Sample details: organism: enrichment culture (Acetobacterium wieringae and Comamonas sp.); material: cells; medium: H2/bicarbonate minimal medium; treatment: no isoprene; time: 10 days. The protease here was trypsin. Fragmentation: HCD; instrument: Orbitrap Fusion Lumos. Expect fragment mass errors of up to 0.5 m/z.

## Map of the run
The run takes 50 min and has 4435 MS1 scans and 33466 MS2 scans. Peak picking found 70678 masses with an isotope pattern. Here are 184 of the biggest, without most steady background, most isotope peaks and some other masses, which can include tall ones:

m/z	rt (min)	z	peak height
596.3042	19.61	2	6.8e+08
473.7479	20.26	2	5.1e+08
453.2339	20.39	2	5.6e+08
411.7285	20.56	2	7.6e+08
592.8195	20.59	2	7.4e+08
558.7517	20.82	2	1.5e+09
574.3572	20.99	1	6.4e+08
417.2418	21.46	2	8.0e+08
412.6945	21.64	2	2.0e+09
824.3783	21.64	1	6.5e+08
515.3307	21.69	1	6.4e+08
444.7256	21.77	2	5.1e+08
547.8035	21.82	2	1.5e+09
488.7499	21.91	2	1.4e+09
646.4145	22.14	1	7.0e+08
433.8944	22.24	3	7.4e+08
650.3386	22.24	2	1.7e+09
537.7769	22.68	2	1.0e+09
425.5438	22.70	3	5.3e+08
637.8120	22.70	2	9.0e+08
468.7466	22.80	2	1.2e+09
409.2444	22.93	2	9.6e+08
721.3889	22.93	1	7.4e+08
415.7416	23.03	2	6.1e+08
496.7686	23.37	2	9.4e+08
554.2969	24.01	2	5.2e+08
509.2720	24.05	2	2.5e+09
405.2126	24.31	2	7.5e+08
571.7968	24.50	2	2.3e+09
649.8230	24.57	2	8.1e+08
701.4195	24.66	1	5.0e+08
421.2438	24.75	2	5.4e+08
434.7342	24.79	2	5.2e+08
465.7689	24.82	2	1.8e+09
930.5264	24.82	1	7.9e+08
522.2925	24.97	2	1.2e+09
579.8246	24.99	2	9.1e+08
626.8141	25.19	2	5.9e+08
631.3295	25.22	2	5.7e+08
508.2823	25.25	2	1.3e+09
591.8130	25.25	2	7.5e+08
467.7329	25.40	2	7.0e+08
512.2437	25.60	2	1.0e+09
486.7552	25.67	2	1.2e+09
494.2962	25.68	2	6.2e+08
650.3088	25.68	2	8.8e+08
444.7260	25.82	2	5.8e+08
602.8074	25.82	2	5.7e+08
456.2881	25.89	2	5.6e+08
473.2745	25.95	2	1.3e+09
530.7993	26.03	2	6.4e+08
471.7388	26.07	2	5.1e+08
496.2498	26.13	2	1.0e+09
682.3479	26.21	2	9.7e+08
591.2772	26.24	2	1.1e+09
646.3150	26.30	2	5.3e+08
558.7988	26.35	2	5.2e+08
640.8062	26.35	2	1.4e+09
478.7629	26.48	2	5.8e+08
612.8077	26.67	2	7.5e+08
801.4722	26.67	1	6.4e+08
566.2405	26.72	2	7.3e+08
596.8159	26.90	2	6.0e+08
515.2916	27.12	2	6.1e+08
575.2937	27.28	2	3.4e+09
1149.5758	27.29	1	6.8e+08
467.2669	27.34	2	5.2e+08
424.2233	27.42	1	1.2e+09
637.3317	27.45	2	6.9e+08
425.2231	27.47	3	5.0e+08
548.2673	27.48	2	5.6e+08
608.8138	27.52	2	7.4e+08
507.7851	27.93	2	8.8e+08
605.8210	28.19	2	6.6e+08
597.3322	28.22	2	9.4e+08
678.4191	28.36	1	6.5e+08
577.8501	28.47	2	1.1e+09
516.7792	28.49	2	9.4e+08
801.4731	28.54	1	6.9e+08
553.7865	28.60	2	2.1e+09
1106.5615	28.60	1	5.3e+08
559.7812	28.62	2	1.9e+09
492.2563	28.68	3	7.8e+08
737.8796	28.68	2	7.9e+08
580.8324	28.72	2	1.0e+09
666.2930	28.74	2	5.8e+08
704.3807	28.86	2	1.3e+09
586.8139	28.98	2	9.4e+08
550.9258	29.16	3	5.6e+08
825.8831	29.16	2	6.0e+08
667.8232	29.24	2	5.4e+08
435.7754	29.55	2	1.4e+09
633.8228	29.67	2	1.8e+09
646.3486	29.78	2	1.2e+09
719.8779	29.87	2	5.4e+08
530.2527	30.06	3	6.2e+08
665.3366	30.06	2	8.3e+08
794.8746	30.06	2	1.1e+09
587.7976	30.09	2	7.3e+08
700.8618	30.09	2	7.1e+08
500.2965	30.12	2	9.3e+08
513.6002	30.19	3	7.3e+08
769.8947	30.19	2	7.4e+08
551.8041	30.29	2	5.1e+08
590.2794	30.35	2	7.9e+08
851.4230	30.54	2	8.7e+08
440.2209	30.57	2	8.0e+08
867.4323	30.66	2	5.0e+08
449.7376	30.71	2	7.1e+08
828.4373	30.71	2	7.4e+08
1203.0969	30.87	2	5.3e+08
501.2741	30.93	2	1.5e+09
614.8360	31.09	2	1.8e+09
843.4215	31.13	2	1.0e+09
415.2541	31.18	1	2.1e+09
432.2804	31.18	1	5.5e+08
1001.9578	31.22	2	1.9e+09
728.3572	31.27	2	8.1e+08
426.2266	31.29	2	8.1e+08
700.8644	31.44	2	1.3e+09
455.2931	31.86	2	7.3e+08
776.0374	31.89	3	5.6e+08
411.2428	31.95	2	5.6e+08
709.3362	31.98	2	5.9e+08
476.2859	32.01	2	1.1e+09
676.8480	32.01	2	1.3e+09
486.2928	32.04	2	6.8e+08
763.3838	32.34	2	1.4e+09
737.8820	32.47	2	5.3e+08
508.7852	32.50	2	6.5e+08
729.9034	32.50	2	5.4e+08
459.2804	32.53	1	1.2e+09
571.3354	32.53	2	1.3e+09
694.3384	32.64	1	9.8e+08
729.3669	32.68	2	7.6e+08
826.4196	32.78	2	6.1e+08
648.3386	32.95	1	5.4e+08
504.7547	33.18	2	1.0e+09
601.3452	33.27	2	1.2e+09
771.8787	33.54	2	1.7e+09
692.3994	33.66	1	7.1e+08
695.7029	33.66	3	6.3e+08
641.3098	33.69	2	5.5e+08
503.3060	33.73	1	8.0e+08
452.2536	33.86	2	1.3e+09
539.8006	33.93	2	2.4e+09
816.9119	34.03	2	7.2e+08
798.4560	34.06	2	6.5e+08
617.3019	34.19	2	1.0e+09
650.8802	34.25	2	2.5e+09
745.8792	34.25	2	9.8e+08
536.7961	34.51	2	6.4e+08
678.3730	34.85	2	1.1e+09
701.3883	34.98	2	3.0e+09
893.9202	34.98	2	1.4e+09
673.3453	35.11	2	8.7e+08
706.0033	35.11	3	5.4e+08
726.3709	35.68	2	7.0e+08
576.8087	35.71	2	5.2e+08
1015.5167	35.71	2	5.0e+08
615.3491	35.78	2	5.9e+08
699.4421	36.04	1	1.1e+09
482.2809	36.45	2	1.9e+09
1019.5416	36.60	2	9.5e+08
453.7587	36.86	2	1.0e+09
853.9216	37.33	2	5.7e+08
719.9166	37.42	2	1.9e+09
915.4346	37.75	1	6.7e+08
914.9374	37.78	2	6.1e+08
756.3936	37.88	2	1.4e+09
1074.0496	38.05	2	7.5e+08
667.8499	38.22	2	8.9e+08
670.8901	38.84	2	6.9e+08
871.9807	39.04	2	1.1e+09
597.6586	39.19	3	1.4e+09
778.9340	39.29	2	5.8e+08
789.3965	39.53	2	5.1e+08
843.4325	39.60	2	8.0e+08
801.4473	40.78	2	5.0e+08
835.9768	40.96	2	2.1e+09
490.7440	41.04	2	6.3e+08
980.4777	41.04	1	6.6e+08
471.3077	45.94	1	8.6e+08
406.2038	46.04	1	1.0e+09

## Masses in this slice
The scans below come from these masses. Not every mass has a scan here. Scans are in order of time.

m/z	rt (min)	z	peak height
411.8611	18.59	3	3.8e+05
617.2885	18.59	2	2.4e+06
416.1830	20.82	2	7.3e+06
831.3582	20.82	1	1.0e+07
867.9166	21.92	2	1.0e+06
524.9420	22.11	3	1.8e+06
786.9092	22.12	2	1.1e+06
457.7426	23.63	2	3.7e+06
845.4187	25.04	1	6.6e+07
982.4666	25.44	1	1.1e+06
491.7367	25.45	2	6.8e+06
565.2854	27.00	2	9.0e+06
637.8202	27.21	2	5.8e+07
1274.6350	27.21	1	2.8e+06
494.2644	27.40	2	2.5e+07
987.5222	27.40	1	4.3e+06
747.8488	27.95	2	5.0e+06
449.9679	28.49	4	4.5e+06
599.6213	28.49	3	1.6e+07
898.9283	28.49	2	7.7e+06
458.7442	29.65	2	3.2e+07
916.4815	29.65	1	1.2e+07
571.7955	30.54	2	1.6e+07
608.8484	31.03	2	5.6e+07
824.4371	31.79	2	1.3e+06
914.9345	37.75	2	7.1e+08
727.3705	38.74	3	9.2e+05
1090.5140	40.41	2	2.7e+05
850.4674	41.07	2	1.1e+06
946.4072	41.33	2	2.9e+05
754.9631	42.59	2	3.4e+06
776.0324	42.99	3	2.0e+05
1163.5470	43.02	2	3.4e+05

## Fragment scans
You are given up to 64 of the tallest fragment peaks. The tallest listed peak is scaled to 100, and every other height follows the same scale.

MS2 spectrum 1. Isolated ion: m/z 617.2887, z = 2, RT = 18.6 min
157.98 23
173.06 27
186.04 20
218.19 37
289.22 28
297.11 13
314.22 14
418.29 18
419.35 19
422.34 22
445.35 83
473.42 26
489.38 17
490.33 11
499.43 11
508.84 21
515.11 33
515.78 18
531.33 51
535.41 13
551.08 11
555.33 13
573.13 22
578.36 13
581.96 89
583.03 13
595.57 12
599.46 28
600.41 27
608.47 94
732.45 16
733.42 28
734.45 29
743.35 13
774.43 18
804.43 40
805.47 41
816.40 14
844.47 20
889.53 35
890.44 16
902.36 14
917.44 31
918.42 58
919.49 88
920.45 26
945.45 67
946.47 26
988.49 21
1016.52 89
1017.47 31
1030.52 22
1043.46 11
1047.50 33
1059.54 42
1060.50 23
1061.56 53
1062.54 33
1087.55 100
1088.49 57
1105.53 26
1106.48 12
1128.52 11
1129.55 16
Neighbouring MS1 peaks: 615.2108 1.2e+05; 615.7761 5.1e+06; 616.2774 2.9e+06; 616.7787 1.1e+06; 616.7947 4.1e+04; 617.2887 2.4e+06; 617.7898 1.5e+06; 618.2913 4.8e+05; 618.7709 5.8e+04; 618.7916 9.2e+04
Matches:
1) ATGDN(deam)RAEEAAK	firm
Assignments:
218.19,y2
289.22,y3
418.29,y4
774.43,y7
889.53,y8
445.35,y8++
1061.56,y10
531.33,y10++
581.96,y11++
173.06,b2
816.40,b8
945.45,b9
473.42,b9++
1016.52,b10
1087.55,b11
988.49,a10
608.47,p-H2O++
890.44,y8 iso1
946.47,b9 iso1
1017.47,b10 iso1
1062.54,y10 iso1
1088.49,b11 iso1

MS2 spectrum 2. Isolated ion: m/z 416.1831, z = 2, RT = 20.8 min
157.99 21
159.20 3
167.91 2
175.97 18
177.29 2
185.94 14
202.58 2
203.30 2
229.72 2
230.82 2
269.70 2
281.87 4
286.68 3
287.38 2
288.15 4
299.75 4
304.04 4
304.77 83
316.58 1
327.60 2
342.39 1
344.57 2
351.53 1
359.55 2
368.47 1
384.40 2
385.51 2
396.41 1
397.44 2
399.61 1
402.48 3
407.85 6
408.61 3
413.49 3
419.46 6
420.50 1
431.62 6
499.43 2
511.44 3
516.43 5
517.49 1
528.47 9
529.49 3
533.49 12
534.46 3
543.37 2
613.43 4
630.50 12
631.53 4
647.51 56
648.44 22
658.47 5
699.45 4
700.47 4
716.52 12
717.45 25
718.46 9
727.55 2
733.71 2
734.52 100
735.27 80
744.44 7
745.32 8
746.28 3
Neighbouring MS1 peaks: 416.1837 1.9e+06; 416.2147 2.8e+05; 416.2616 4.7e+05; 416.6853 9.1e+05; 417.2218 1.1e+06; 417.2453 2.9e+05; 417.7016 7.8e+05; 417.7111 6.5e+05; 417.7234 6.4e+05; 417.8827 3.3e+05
Matches:
1) PSNNDER	firm
Assignments:
419.46,y3
533.49,y4
647.51,y5
734.52,y6
413.49,b4
528.47,b5
287.38,y2-NH3
516.43,y4-NH3
630.50,y5-NH3
716.52,y6-H2O
717.45,y6-NH3
511.44,b5-NH3
420.50,y3 iso1
517.49,y4-NH3 iso1
529.49,b5 iso1
534.46,y4 iso1
631.53,y5-NH3 iso1
648.44,y5 iso1
718.46,y6-NH3 iso1

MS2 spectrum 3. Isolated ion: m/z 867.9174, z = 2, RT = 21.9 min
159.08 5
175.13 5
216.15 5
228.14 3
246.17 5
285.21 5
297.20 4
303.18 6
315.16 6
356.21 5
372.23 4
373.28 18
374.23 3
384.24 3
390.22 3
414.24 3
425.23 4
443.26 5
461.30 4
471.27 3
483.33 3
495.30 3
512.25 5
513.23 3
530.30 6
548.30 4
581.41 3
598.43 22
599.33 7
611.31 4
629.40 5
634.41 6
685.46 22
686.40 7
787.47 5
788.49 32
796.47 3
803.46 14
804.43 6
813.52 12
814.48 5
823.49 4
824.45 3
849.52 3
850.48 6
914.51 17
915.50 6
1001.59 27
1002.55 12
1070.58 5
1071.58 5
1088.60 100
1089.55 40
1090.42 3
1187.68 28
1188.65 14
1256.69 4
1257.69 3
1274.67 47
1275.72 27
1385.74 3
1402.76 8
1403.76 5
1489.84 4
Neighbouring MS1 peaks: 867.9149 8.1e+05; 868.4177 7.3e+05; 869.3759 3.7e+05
Matches:
1) SASSQSVSSTQSPQPTR	firm
Assignments:
175.13,y1
373.28,y3
598.43,y5
685.46,y6
813.52,y7
914.51,y8
1001.59,y9
1088.60,y10
1187.68,y11
1274.67,y12
1402.76,y13
1489.84,y14
159.08,b2
246.17,b3
461.30,b5
548.30,b6
356.21,y3-NH3
483.33,y4-H2O
581.41,y5-NH3
796.47,y7-NH3
1070.58,y10-H2O
1256.69,y12-H2O
1385.74,y13-NH3
228.14,b3-H2O
315.16,b4-H2O
443.26,b5-H2O
530.30,b6-H2O
629.40,b7-H2O
803.46,b9-H2O
374.23,y3 iso1
599.33,y5 iso1
686.40,y6 iso1
814.48,y7 iso1
915.50,y8 iso1
1002.55,y9 iso1
1089.55,y10 iso1
1188.65,y11 iso1
1275.72,y12 iso1
1403.76,y13 iso1

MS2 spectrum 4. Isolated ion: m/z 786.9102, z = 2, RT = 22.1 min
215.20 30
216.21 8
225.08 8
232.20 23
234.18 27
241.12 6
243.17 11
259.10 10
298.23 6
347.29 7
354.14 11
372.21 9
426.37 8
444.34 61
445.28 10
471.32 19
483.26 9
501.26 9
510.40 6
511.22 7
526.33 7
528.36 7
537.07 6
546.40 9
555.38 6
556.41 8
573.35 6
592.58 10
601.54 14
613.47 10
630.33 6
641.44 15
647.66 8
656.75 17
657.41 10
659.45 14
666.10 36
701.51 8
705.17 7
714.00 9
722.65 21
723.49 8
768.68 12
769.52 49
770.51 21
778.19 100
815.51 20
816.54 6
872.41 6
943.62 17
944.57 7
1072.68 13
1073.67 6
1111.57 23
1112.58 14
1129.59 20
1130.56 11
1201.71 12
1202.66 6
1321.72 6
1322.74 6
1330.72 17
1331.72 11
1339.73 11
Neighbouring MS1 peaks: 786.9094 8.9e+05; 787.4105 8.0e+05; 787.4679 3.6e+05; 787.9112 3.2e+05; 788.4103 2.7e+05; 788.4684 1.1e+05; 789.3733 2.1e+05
Matches:
1) EIEEEKNKEPLSK	firm
Assignments:
234.18,y2
347.29,y3
444.34,y4
573.35,y5
701.51,y6
815.51,y7
943.62,y8
1072.68,y9
537.07,y9++
1201.71,y10
601.54,y10++
1330.72,y11
666.10,y11++
722.65,y12++
243.17,b2
372.21,b3
501.26,b4
630.33,b5
872.41,b7
1129.59,b9
1339.73,b11
426.37,y4-H2O
555.38,y5-H2O
225.08,b2-H2O
354.14,b3-H2O
483.26,b4-H2O
1111.57,b9-H2O
1321.72,b11-H2O
215.20,a2
556.41,y5-NH3 or b9-H2O++
778.19,p-H2O++
445.28,y4 iso1
816.54,y7 iso1
944.57,y8 iso1
1073.67,y9 iso1
1130.56,b9 iso1
1202.66,y10 iso1
1331.72,y11 iso1

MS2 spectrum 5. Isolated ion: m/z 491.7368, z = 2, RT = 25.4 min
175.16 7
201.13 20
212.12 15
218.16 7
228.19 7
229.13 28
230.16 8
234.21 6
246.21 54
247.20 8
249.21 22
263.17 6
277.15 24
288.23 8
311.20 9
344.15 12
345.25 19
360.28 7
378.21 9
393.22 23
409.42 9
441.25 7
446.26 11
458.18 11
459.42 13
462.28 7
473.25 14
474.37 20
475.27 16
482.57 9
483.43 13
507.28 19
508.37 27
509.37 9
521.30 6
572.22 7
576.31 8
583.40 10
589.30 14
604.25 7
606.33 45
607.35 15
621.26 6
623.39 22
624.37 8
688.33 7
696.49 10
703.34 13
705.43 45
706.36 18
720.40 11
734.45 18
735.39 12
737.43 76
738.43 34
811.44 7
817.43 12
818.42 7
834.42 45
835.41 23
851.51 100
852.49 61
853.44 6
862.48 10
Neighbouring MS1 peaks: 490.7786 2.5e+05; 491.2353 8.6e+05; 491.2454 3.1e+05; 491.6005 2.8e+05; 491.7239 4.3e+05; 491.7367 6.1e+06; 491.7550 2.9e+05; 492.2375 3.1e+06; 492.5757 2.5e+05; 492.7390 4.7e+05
Matches:
1) MNNDYVVK	firm
Assignments:
246.21,y2
345.25,y3
508.37,y4
623.39,y5
737.43,y6
851.51,y7
360.28,b3
606.33,y5-NH3
834.42,y7-NH3
229.13,b2-NH3
458.18,b4-NH3
621.26,b5-NH3
218.16,a2
720.40,y6-NH3 or b6-NH3
509.37,y4 iso1
607.35,y5-NH3 iso1
624.37,y5 iso1
738.43,y6 iso1
835.41,y7-NH3 iso1
852.49,y7 iso1

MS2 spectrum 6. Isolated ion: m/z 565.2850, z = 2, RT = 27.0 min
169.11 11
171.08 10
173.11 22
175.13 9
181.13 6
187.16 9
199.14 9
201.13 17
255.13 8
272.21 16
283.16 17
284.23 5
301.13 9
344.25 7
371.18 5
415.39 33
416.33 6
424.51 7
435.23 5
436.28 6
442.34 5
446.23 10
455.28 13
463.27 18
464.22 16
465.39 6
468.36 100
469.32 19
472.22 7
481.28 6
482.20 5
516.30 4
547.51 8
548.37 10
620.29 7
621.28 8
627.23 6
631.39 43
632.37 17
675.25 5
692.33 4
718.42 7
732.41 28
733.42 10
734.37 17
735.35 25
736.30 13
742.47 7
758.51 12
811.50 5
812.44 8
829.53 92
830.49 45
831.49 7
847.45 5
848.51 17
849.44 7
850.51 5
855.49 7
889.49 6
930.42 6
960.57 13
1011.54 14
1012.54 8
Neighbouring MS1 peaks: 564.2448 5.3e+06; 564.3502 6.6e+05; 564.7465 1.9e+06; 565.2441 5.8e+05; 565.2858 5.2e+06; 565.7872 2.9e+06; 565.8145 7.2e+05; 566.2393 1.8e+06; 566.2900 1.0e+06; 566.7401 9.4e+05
Matches:
1) EGNPTYPVPR	firm
Assignments:
175.13,y1
272.21,y2
371.18,y3
468.36,y4
631.39,y5
732.41,y6
829.53,y7
415.39,y7++
187.16,b2
301.13,b3
255.13,y2-NH3
811.50,y7-H2O
812.44,y7-NH3
169.11,b2-H2O
283.16,b3-H2O
481.28,b5-H2O
742.47,b7-NH3
469.32,y4 iso1
632.37,y5 iso1
733.42,y6 iso1
830.49,y7 iso1

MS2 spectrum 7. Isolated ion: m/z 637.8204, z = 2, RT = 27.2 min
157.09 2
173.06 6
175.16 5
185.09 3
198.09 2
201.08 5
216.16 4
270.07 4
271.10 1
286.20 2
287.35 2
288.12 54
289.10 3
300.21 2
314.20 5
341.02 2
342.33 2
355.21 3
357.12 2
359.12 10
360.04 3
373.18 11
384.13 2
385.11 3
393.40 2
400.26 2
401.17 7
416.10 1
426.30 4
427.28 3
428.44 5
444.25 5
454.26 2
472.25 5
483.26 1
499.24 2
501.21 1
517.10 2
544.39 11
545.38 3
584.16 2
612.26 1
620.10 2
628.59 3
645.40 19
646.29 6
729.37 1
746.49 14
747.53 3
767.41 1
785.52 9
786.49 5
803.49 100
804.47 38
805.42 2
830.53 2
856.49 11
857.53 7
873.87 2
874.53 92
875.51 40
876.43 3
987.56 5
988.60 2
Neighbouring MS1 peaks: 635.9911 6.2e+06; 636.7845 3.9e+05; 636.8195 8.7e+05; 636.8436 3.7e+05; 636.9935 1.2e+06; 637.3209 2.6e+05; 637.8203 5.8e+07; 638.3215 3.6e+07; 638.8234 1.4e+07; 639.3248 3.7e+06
Matches:
1) GVISADSQDINR	good
Assignments:
175.16,y1
645.40,y5
270.07,b3
428.44,b5
987.56,y9-H2O
856.49,b9-NH3
646.29,y5 iso1
857.53,b9-NH3 iso1
988.60,y9-H2O iso1

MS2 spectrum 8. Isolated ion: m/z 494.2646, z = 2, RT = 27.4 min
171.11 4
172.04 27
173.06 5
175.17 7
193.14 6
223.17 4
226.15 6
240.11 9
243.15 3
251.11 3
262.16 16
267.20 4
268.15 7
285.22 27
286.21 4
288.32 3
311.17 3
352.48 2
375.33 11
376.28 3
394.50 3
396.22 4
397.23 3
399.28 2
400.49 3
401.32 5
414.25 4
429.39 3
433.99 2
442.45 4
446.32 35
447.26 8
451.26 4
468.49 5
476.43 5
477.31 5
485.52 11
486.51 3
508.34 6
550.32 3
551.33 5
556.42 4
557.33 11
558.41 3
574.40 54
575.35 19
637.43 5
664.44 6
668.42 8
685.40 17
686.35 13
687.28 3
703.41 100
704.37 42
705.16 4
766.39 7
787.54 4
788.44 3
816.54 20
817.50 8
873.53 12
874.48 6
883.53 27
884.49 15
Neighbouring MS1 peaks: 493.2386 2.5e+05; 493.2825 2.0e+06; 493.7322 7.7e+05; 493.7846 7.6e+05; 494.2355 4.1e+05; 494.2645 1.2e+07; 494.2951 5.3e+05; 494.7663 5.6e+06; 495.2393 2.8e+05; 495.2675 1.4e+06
Matches:
1) NGLEQAISR	firm
Assignments:
175.17,y1
262.16,y2
375.33,y3
446.32,y4
574.40,y5
703.41,y6
816.54,y7
873.53,y8
172.04,b2
285.22,b3
414.25,b4
556.42,y5-H2O
557.33,y5-NH3
685.40,y6-H2O
267.20,b3-H2O
268.15,b3-NH3
396.22,b4-H2O
485.52,p-H2O++
376.28,y3 iso1
447.26,y4 iso1
558.41,y5-NH3 iso1
575.35,y5 iso1
704.37,y6 iso1
817.50,y7 iso1
874.48,y8 iso1

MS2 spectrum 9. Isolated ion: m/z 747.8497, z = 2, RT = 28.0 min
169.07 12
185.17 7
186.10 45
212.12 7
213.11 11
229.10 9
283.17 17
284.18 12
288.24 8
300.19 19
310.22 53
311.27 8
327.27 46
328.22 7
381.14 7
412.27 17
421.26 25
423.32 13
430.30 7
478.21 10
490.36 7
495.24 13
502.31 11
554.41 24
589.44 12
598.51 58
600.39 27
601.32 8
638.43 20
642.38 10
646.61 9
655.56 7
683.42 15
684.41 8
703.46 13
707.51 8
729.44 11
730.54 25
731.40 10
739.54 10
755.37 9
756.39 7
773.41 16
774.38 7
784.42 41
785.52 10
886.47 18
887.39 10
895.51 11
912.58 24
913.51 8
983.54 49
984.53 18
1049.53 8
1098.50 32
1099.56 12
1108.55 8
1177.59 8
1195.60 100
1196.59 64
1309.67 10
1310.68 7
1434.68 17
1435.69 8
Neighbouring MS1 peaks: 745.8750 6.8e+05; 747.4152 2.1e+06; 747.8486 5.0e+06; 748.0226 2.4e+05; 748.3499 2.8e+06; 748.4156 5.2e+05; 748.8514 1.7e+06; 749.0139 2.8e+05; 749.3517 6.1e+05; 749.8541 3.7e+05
Matches:
1) ANNPDAQTEMIYK	firm
Assignments:
310.22,y2
423.32,y3
554.41,y4
683.42,y5
784.42,y6
912.58,y7
983.54,y8
1098.50,y9
1195.60,y10
598.51,y10++
1309.67,y11
655.56,y11++
186.10,b2
300.19,b3
895.51,y7-NH3
1177.59,y10-H2O
589.44,y10-H2O++
703.46,y12-H2O++
169.07,b2-NH3
283.17,b3-NH3
495.24,b5-NH3
684.41,y5 iso1
785.52,y6 iso1
913.51,y7 iso1
984.53,y8 iso1
1099.56,y9 iso1
1196.59,y10 iso1
1310.68,y11 iso1

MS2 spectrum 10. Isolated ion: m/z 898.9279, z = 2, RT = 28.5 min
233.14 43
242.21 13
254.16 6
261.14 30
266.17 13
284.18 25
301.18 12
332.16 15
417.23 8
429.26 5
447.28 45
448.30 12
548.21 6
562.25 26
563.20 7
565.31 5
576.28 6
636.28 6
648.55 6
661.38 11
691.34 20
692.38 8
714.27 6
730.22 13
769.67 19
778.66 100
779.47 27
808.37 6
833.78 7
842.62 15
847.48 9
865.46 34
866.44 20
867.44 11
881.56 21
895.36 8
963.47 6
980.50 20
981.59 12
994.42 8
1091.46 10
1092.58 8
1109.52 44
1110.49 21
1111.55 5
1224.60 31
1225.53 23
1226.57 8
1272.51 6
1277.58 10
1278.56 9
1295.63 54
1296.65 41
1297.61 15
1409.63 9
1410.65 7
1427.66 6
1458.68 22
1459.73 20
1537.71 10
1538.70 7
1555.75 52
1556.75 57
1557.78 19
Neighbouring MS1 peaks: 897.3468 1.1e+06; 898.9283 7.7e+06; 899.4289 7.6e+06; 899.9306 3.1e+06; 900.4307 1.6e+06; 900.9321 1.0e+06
Matches:
1) LKPYADEDGFVDYHK	firm
Assignments:
284.18,y2
447.28,y3
562.25,y4
661.38,y5
808.37,y6
865.46,y7
980.50,y8
1109.52,y9
1224.60,y10
1295.63,y11
648.55,y11++
1458.68,y12
1555.75,y13
778.66,y13++
842.62,y14++
242.21,b2
266.17,y2-H2O
429.26,y3-H2O
847.48,y7-H2O
963.47,y8-NH3
1091.46,y9-H2O
1277.58,y11-H2O
1537.71,y13-H2O
448.30,y3 iso1
563.20,y4 iso1
866.44,y7 iso1
981.59,y8 iso1
1110.49,y9 iso1
1225.53,y10 iso1
1296.65,y11 iso1
1459.73,y12 iso1
1556.75,y13 iso1

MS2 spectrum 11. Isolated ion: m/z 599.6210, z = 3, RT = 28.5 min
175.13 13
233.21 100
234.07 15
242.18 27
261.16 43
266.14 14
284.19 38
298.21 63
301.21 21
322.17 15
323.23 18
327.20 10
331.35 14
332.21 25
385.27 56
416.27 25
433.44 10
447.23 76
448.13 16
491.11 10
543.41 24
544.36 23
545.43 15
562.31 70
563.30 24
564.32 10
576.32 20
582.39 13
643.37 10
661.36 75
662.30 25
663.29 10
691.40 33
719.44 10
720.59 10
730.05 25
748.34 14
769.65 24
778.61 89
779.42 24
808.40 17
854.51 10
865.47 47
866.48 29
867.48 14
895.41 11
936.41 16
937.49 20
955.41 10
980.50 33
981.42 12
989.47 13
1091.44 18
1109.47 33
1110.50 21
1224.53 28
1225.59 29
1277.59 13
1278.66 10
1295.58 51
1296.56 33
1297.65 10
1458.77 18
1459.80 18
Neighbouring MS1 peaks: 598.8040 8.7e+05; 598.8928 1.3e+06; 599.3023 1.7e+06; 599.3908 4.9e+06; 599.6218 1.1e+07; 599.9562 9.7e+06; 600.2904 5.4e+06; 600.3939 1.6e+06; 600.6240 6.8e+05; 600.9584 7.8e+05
The same neutral mass as scan 10, at another charge and at about the same time. The peaks in common include scan 10's y6, y7, y8, y9, y10, y11, y12 and y13++.
Matches:
1) LKPYADEDGFVDYHK	firm
Assignments:
284.19,y2
447.23,y3
562.31,y4
661.36,y5
331.35,y5++
808.40,y6
865.47,y7
433.44,y7++
980.50,y8
491.11,y8++
1109.47,y9
1224.53,y10
1295.58,y11
1458.77,y12
730.05,y12++
778.61,y13++
242.18,b2
989.47,b9
266.14,y2-H2O
643.37,y5-H2O
1277.59,y11-H2O
748.34,b13-H2O++
448.13,y3 iso1
563.30,y4 iso1
662.30,y5 iso1
866.48,y7 iso1
981.42,y8 iso1
1110.50,y9 iso1
1278.66,y11-H2O iso1
1296.56,y11 iso1
1459.80,y12 iso1

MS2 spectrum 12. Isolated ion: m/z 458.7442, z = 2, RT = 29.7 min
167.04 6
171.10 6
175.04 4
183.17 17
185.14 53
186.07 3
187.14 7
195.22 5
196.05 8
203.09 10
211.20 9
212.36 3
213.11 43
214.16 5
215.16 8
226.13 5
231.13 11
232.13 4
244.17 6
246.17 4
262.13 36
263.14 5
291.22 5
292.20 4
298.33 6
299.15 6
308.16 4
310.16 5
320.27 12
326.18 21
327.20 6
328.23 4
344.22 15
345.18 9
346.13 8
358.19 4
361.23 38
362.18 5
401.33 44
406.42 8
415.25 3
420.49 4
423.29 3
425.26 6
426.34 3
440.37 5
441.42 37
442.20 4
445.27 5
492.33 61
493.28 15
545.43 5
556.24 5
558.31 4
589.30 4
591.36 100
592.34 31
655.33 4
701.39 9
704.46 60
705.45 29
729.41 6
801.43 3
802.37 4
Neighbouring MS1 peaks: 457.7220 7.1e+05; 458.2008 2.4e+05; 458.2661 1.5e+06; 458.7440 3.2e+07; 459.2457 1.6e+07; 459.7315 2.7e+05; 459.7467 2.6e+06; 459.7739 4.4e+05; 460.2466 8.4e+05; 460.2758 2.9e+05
Matches:
1) DPIVMVDK	firm
Assignments:
262.13,y2
361.23,y3
492.33,y4
591.36,y5
704.46,y6
801.43,y7
401.33,y7++
213.11,b2
326.18,b3
425.26,b4
556.24,b5
655.33,b6
244.17,y2-H2O
344.22,y3-NH3
308.16,b3-H2O
185.14,a2
362.18,y3 iso1
493.28,y4 iso1
592.34,y5 iso1
705.45,y6 iso1

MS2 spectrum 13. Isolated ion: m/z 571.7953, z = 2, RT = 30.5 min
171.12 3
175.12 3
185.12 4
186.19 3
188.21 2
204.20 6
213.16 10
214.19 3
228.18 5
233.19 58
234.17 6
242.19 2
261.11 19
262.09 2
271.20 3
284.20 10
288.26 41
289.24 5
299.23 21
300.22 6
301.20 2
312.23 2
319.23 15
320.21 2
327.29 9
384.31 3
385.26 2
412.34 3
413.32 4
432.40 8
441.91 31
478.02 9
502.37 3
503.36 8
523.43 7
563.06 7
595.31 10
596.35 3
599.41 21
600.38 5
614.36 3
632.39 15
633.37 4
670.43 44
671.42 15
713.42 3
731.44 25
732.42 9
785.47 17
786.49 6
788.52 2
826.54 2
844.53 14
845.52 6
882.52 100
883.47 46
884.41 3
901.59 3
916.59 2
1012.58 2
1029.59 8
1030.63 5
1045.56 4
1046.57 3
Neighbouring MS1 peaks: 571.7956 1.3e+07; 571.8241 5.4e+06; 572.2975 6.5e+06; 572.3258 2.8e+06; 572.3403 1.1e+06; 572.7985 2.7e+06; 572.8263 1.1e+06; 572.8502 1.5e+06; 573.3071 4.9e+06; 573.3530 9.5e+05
Matches:
1) PYPDAPVDIR	firm
Assignments:
175.12,y1
288.26,y2
502.37,y4
599.41,y5
670.43,y6
785.47,y7
882.52,y8
441.91,y8++
1045.56,y9
523.43,y9++
261.11,b2
271.20,y2-NH3
233.19,a2
600.38,y5 iso1
671.42,y6 iso1
786.49,y7 iso1
883.47,y8 iso1
1046.57,y9 iso1

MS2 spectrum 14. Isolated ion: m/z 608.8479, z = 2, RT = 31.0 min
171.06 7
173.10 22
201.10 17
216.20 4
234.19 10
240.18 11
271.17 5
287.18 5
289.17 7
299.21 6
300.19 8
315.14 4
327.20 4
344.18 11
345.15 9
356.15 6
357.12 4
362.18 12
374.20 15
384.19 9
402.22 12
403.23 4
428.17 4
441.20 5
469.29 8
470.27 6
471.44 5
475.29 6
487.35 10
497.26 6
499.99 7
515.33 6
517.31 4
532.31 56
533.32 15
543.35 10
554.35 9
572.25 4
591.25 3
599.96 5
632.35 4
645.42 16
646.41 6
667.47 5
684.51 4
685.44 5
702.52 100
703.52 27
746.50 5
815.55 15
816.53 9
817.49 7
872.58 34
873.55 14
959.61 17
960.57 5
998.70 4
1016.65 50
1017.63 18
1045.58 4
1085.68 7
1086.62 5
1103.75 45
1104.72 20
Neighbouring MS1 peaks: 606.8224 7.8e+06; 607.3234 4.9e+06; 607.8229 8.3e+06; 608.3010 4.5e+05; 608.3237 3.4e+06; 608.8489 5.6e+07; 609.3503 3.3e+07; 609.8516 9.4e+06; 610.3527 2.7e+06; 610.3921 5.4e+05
Matches:
1) LSGSGIGIGLQSK	firm
Assignments:
234.19,y2
362.18,y3
475.29,y4
532.31,y5
645.42,y6
702.52,y7
815.55,y8
872.58,y9
959.61,y10
1016.65,y11
1103.75,y12
201.10,b2
402.22,b5
572.25,b7
216.20,y2-H2O
344.18,y3-H2O
684.51,y7-H2O
998.70,y11-H2O
1085.68,y12-H2O
543.35,y12-H2O++
240.18,b3-H2O
327.20,b4-H2O
384.19,b5-H2O
497.26,b6-H2O
554.35,b7-H2O
667.47,b8-H2O
173.10,a2
374.20,a5
487.35,a6
599.96,p-H2O++
403.23,b5 iso1
533.32,y5 iso1
646.41,y6 iso1
703.52,y7 iso1
816.53,y8 iso1
873.55,y9 iso1
960.57,y10 iso1
1017.63,y11 iso1
1104.72,y12 iso1

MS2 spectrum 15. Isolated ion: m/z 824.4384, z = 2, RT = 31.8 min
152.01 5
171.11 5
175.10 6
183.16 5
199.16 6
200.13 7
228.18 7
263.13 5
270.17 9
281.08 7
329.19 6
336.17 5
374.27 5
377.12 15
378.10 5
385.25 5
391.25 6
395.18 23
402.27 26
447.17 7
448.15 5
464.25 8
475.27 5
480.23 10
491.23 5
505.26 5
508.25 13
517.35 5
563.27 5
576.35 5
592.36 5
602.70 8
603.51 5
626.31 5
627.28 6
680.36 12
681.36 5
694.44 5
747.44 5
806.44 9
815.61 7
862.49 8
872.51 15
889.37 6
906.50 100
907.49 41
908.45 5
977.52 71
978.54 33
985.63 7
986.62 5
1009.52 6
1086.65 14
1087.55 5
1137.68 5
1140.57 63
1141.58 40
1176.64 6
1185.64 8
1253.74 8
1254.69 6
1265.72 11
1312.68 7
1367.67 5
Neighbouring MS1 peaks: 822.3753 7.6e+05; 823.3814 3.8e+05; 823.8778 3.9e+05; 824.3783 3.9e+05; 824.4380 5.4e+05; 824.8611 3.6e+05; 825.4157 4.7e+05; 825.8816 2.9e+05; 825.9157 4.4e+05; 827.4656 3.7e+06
Matches:
1) VVAIGAGAFN(deam)GNTTVQK	good
Assignments:
374.27,y3
475.27,y4
576.35,y5
747.44,y7
862.49,y8
1009.52,y9
505.26,y9++
1137.68,y11
1265.72,y13
199.16,b2
270.17,b3
171.11,a2
815.61,p-H2O++

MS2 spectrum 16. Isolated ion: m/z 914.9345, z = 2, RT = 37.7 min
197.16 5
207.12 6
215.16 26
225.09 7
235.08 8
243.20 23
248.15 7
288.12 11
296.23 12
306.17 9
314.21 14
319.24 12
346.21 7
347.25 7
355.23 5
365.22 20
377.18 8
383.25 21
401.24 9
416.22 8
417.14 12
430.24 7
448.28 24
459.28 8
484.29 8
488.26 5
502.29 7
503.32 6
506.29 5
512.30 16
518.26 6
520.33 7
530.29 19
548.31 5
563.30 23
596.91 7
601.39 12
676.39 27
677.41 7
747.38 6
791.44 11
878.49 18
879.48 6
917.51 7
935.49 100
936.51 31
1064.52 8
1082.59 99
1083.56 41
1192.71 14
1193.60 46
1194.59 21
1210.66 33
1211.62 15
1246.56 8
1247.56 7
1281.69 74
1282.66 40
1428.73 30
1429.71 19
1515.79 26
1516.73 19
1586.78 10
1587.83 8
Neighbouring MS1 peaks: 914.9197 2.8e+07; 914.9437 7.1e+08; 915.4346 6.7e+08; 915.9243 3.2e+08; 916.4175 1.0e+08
Matches:
1) ELASFAQFGSDLDEATK	firm
Assignments:
248.15,y2
319.24,y3
448.28,y4
563.30,y5
676.39,y6
791.44,y7
878.49,y8
935.49,y9
1082.59,y10
1210.66,y11
1281.69,y12
1428.73,y13
1515.79,y14
1586.78,y15
243.20,b2
314.21,b3
401.24,b4
548.31,b5
747.38,b7
430.24,y4-H2O
917.51,y9-H2O
459.28,y9-H2O++
1064.52,y10-H2O
1193.60,y11-NH3
596.91,y11-H2O++
225.09,b2-H2O
296.23,b3-H2O
383.25,b4-H2O
530.29,b5-H2O
601.39,b6-H2O
215.16,a2
520.33,a5
677.41,y6 iso1
879.48,y8 iso1
936.51,y9 iso1
1083.56,y10 iso1
1194.59,y11-NH3 iso1
1211.62,y11 iso1
1282.66,y12 iso1
1429.71,y13 iso1
1516.73,y14 iso1
1587.83,y15 iso1

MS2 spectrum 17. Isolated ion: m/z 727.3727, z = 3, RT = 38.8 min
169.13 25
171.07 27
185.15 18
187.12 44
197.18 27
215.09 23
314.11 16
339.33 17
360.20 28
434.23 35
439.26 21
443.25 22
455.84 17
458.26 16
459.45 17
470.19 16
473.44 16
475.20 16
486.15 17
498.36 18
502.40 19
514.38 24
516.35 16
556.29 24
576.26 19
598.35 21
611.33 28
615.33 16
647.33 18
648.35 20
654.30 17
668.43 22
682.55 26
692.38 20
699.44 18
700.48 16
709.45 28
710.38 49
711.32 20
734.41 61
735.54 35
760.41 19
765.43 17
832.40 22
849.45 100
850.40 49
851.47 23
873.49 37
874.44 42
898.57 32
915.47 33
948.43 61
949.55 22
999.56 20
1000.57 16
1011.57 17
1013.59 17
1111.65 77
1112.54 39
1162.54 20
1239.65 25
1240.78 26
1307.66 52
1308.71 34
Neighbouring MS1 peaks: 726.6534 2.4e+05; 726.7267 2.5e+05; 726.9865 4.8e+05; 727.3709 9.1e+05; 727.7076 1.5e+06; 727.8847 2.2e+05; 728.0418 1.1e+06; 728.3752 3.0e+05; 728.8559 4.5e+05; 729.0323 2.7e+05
Matches:
1) IAITDPVYPVYVDSNVMAGR	firm
Assignments:
434.23,y4
647.33,y6
734.41,y7
849.45,y8
948.43,y9
1111.65,y10
556.29,y10++
1307.66,y12
654.30,y12++
185.15,b2
514.38,b5
611.33,b6
710.38,b7
873.49,b8
874.44,b16++
215.09,y2-NH3
832.40,y8-NH3
692.38,b7-H2O
711.32,b7 iso1
735.54,y7 iso1
850.40,y8 iso1
949.55,y9 iso1
1112.54,y10 iso1
1308.71,y12 iso1

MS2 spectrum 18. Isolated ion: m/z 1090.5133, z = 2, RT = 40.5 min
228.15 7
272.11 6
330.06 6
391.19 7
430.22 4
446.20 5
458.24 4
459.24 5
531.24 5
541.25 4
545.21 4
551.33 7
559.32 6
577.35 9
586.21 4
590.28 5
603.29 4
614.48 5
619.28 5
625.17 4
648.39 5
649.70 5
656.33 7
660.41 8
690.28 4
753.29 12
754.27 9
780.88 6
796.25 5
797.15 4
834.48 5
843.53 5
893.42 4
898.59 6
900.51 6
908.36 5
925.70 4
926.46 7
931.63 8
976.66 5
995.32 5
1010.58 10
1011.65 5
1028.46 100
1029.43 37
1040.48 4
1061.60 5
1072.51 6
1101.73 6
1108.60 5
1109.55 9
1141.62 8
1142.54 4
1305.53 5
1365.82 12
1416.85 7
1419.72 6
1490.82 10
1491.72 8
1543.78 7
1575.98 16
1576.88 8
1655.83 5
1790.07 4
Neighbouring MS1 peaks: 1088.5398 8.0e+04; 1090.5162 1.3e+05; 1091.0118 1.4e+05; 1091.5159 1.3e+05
Matches:
1) GLGAFMIADYIPPEDQADEK	firm
Assignments:
391.19,y3
590.28,y5
834.48,y7
931.63,y8
1028.46,y9
1141.62,y10
1419.72,y12
1490.82,y13
228.15,b3
446.20,b5
577.35,b6
690.28,b7
1790.07,b17
1010.58,y9-H2O
559.32,b6-H2O
1011.65,y9-H2O iso1
1029.43,y9 iso1
1142.54,y10 iso1
1491.72,y13 iso1

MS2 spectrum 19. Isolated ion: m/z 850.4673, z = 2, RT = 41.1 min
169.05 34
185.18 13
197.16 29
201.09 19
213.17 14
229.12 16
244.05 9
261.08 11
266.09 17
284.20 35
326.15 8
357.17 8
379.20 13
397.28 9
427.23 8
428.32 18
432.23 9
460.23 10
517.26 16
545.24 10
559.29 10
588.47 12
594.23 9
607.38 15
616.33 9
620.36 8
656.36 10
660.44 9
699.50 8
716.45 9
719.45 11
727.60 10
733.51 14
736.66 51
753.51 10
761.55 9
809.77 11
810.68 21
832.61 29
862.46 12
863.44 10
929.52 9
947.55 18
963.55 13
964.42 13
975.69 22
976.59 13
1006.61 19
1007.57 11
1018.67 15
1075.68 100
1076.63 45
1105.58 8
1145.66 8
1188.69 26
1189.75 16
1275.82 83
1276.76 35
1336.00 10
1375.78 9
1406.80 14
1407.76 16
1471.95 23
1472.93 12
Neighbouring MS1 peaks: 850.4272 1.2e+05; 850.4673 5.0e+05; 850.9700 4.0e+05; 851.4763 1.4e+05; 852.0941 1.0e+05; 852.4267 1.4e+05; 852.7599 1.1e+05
Matches:
1) VEPVSIGADLMAGSLIK	firm
Assignments:
588.47,y6
719.45,y7
832.61,y8
947.55,y9
1018.67,y10
1075.68,y11
1188.69,y12
1275.82,y13
1471.95,y15
736.66,y15++
229.12,b2
326.15,b3
753.51,b8
607.38,b6-H2O
963.55,b10-H2O
397.28,a4
1076.63,y11 iso1
1189.75,y12 iso1
1276.76,y13 iso1
1472.93,y15 iso1

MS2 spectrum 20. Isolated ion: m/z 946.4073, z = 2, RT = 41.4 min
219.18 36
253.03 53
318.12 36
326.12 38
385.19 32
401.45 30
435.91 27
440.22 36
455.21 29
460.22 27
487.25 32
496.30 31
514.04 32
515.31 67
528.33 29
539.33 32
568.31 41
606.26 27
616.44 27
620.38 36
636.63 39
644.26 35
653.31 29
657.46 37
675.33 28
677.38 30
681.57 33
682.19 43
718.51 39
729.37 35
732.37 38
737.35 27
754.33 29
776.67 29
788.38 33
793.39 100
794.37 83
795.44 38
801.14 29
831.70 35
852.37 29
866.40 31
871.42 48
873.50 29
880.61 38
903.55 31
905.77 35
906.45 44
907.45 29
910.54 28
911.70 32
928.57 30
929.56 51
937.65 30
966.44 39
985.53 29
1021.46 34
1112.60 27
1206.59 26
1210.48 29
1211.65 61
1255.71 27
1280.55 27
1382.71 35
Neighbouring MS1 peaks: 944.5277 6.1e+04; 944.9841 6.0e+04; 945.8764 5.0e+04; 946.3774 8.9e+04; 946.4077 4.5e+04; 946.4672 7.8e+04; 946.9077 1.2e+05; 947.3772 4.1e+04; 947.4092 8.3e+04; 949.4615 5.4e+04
Matches: no reliable match

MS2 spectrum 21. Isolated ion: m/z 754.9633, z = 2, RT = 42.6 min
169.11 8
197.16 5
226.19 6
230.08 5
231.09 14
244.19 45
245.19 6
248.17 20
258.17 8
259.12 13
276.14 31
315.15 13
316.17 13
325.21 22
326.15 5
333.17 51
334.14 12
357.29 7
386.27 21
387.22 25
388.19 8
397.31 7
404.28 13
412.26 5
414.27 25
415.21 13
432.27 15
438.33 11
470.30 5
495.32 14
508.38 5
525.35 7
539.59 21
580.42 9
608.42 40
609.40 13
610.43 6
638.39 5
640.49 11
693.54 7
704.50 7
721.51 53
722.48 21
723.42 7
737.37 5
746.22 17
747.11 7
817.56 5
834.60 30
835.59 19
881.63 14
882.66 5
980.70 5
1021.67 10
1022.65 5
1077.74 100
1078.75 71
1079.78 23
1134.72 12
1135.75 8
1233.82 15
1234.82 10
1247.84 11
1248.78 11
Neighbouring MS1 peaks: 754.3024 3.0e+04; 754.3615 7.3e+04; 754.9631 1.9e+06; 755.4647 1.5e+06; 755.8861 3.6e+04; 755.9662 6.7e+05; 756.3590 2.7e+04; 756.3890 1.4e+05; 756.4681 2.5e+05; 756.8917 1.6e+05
Matches:
1) QFGVPVQLGLIIPK	firm
Assignments:
244.19,y2
357.29,y3
470.30,y4
640.49,y6
881.63,y8
980.70,y9
1077.74,y10
539.59,y10++
1233.82,y12
276.14,b2
333.17,b3
432.27,b4
226.19,y2-H2O
258.17,b2-H2O
259.12,b2-NH3
315.15,b3-H2O
316.17,b3-NH3
414.27,b4-H2O
1021.67,b10-H2O
1134.72,b11-H2O
1247.84,b12-H2O
248.17,a2
404.28,a4
746.22,p-H2O++
882.66,y8 iso1
1078.75,y10 iso1
1234.82,y12 iso1

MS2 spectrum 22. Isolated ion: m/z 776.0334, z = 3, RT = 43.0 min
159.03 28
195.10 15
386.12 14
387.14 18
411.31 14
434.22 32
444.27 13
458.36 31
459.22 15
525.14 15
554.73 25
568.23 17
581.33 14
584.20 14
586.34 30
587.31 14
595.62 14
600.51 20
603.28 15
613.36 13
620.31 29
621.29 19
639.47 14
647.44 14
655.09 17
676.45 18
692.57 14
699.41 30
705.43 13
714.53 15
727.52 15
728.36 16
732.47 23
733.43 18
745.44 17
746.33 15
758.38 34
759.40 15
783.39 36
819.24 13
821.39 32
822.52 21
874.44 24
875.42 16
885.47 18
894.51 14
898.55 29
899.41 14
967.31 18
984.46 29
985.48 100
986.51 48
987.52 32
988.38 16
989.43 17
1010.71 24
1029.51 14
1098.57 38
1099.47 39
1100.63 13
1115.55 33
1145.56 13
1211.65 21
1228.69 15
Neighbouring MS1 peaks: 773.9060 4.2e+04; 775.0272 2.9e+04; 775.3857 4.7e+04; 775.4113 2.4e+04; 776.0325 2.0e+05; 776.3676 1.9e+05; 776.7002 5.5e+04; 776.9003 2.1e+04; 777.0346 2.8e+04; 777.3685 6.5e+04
Matches:
1) DTGLNEDELQILSDYWGTTR	firm
Assignments:
434.22,y4
620.31,y5
783.39,y6
898.55,y7
985.48,y8
1098.57,y9
1211.65,y10
387.14,b4
745.44,b7
874.44,b8
1115.55,b10
1228.69,b11
603.28,y5-NH3
728.36,b7-NH3
159.03,W immonium
875.42,b8 iso1
899.41,y7 iso1
986.51,y8 iso1

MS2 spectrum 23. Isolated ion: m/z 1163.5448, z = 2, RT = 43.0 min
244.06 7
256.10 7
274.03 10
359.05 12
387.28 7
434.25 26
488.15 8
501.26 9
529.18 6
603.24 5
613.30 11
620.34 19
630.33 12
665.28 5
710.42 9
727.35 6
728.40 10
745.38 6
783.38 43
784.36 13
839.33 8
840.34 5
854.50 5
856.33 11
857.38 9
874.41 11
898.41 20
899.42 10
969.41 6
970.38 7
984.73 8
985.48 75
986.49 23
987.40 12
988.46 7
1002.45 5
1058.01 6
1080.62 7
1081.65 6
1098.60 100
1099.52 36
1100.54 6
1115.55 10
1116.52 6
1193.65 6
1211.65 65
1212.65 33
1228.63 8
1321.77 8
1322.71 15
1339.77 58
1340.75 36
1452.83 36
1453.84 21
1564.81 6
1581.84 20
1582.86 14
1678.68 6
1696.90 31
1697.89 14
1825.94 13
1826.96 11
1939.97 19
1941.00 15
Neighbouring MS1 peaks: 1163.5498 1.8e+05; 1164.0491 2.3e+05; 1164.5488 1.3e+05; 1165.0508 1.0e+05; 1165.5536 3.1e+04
The same neutral mass as scan 22, in a different charge state and at about the same time. Recurring here: scan 22's b11, y4, y5, y6, y7, y8, y9 and y10.
Matches:
1) DTGLNEDELQILSDYWGTTR	firm
Assignments:
434.25,y4
620.34,y5
783.38,y6
898.41,y7
985.48,y8
1098.60,y9
1211.65,y10
1339.77,y11
1452.83,y12
1581.84,y13
1696.90,y14
1825.94,y15
1939.97,y16
274.03,b3
387.28,b4
501.26,b5
630.33,b6
745.38,b7
874.41,b8
1115.55,b10
1228.63,b11
603.24,y5-NH3
1080.62,y9-H2O
1193.65,y10-H2O
1321.77,y11-H2O
1322.71,y11-NH3
1564.81,y13-NH3
256.10,b3-H2O
613.30,b6-NH3
727.35,b7-H2O
728.40,b7-NH3
856.33,b8-H2O
969.41,b9-H2O
970.38,b9-NH3
784.36,y6 iso1
899.42,y7 iso1
986.49,y8 iso1
1081.65,y9-H2O iso1
1099.52,y9 iso1
1116.52,b10 iso1
1212.65,y10 iso1
1340.75,y11 iso1
1453.84,y12 iso1
1582.86,y13 iso1
1697.89,y14 iso1
1826.96,y15 iso1
1941.00,y16 iso1

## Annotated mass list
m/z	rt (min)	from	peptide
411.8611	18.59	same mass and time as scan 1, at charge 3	ATGDN(deam)RAEEAAK
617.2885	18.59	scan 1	ATGDN(deam)RAEEAAK
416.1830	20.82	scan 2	PSNNDER
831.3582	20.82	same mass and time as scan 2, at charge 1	PSNNDER
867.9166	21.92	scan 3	SASSQSVSSTQSPQPTR
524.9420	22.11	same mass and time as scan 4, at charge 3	EIEEEKNKEPLSK
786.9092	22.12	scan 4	EIEEEKNKEPLSK
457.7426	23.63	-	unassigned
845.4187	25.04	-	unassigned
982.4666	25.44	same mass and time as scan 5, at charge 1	MNNDYVVK
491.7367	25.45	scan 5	MNNDYVVK
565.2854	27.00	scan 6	EGNPTYPVPR
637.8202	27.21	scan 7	GVISADSQDINR
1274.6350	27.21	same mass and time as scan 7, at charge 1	GVISADSQDINR
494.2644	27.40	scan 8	NGLEQAISR
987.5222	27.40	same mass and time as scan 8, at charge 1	NGLEQAISR
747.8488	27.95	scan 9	ANNPDAQTEMIYK
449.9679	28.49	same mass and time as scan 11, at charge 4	LKPYADEDGFVDYHK
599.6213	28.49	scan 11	LKPYADEDGFVDYHK
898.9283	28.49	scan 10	LKPYADEDGFVDYHK
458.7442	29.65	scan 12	DPIVMVDK
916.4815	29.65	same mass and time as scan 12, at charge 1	DPIVMVDK
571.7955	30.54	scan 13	PYPDAPVDIR
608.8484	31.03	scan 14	LSGSGIGIGLQSK
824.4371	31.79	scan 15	VVAIGAGAFN(deam)GNTTVQK
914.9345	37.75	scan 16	ELASFAQFGSDLDEATK
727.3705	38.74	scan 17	IAITDPVYPVYVDSNVMAGR
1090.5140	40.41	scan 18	GLGAFMIADYIPPEDQADEK
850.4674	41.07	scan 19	VEPVSIGADLMAGSLIK
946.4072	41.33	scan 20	unassigned
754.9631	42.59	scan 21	QFGVPVQLGLIIPK
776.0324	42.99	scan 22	DTGLNEDELQILSDYWGTTR
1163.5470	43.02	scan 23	DTGLNEDELQILSDYWGTTR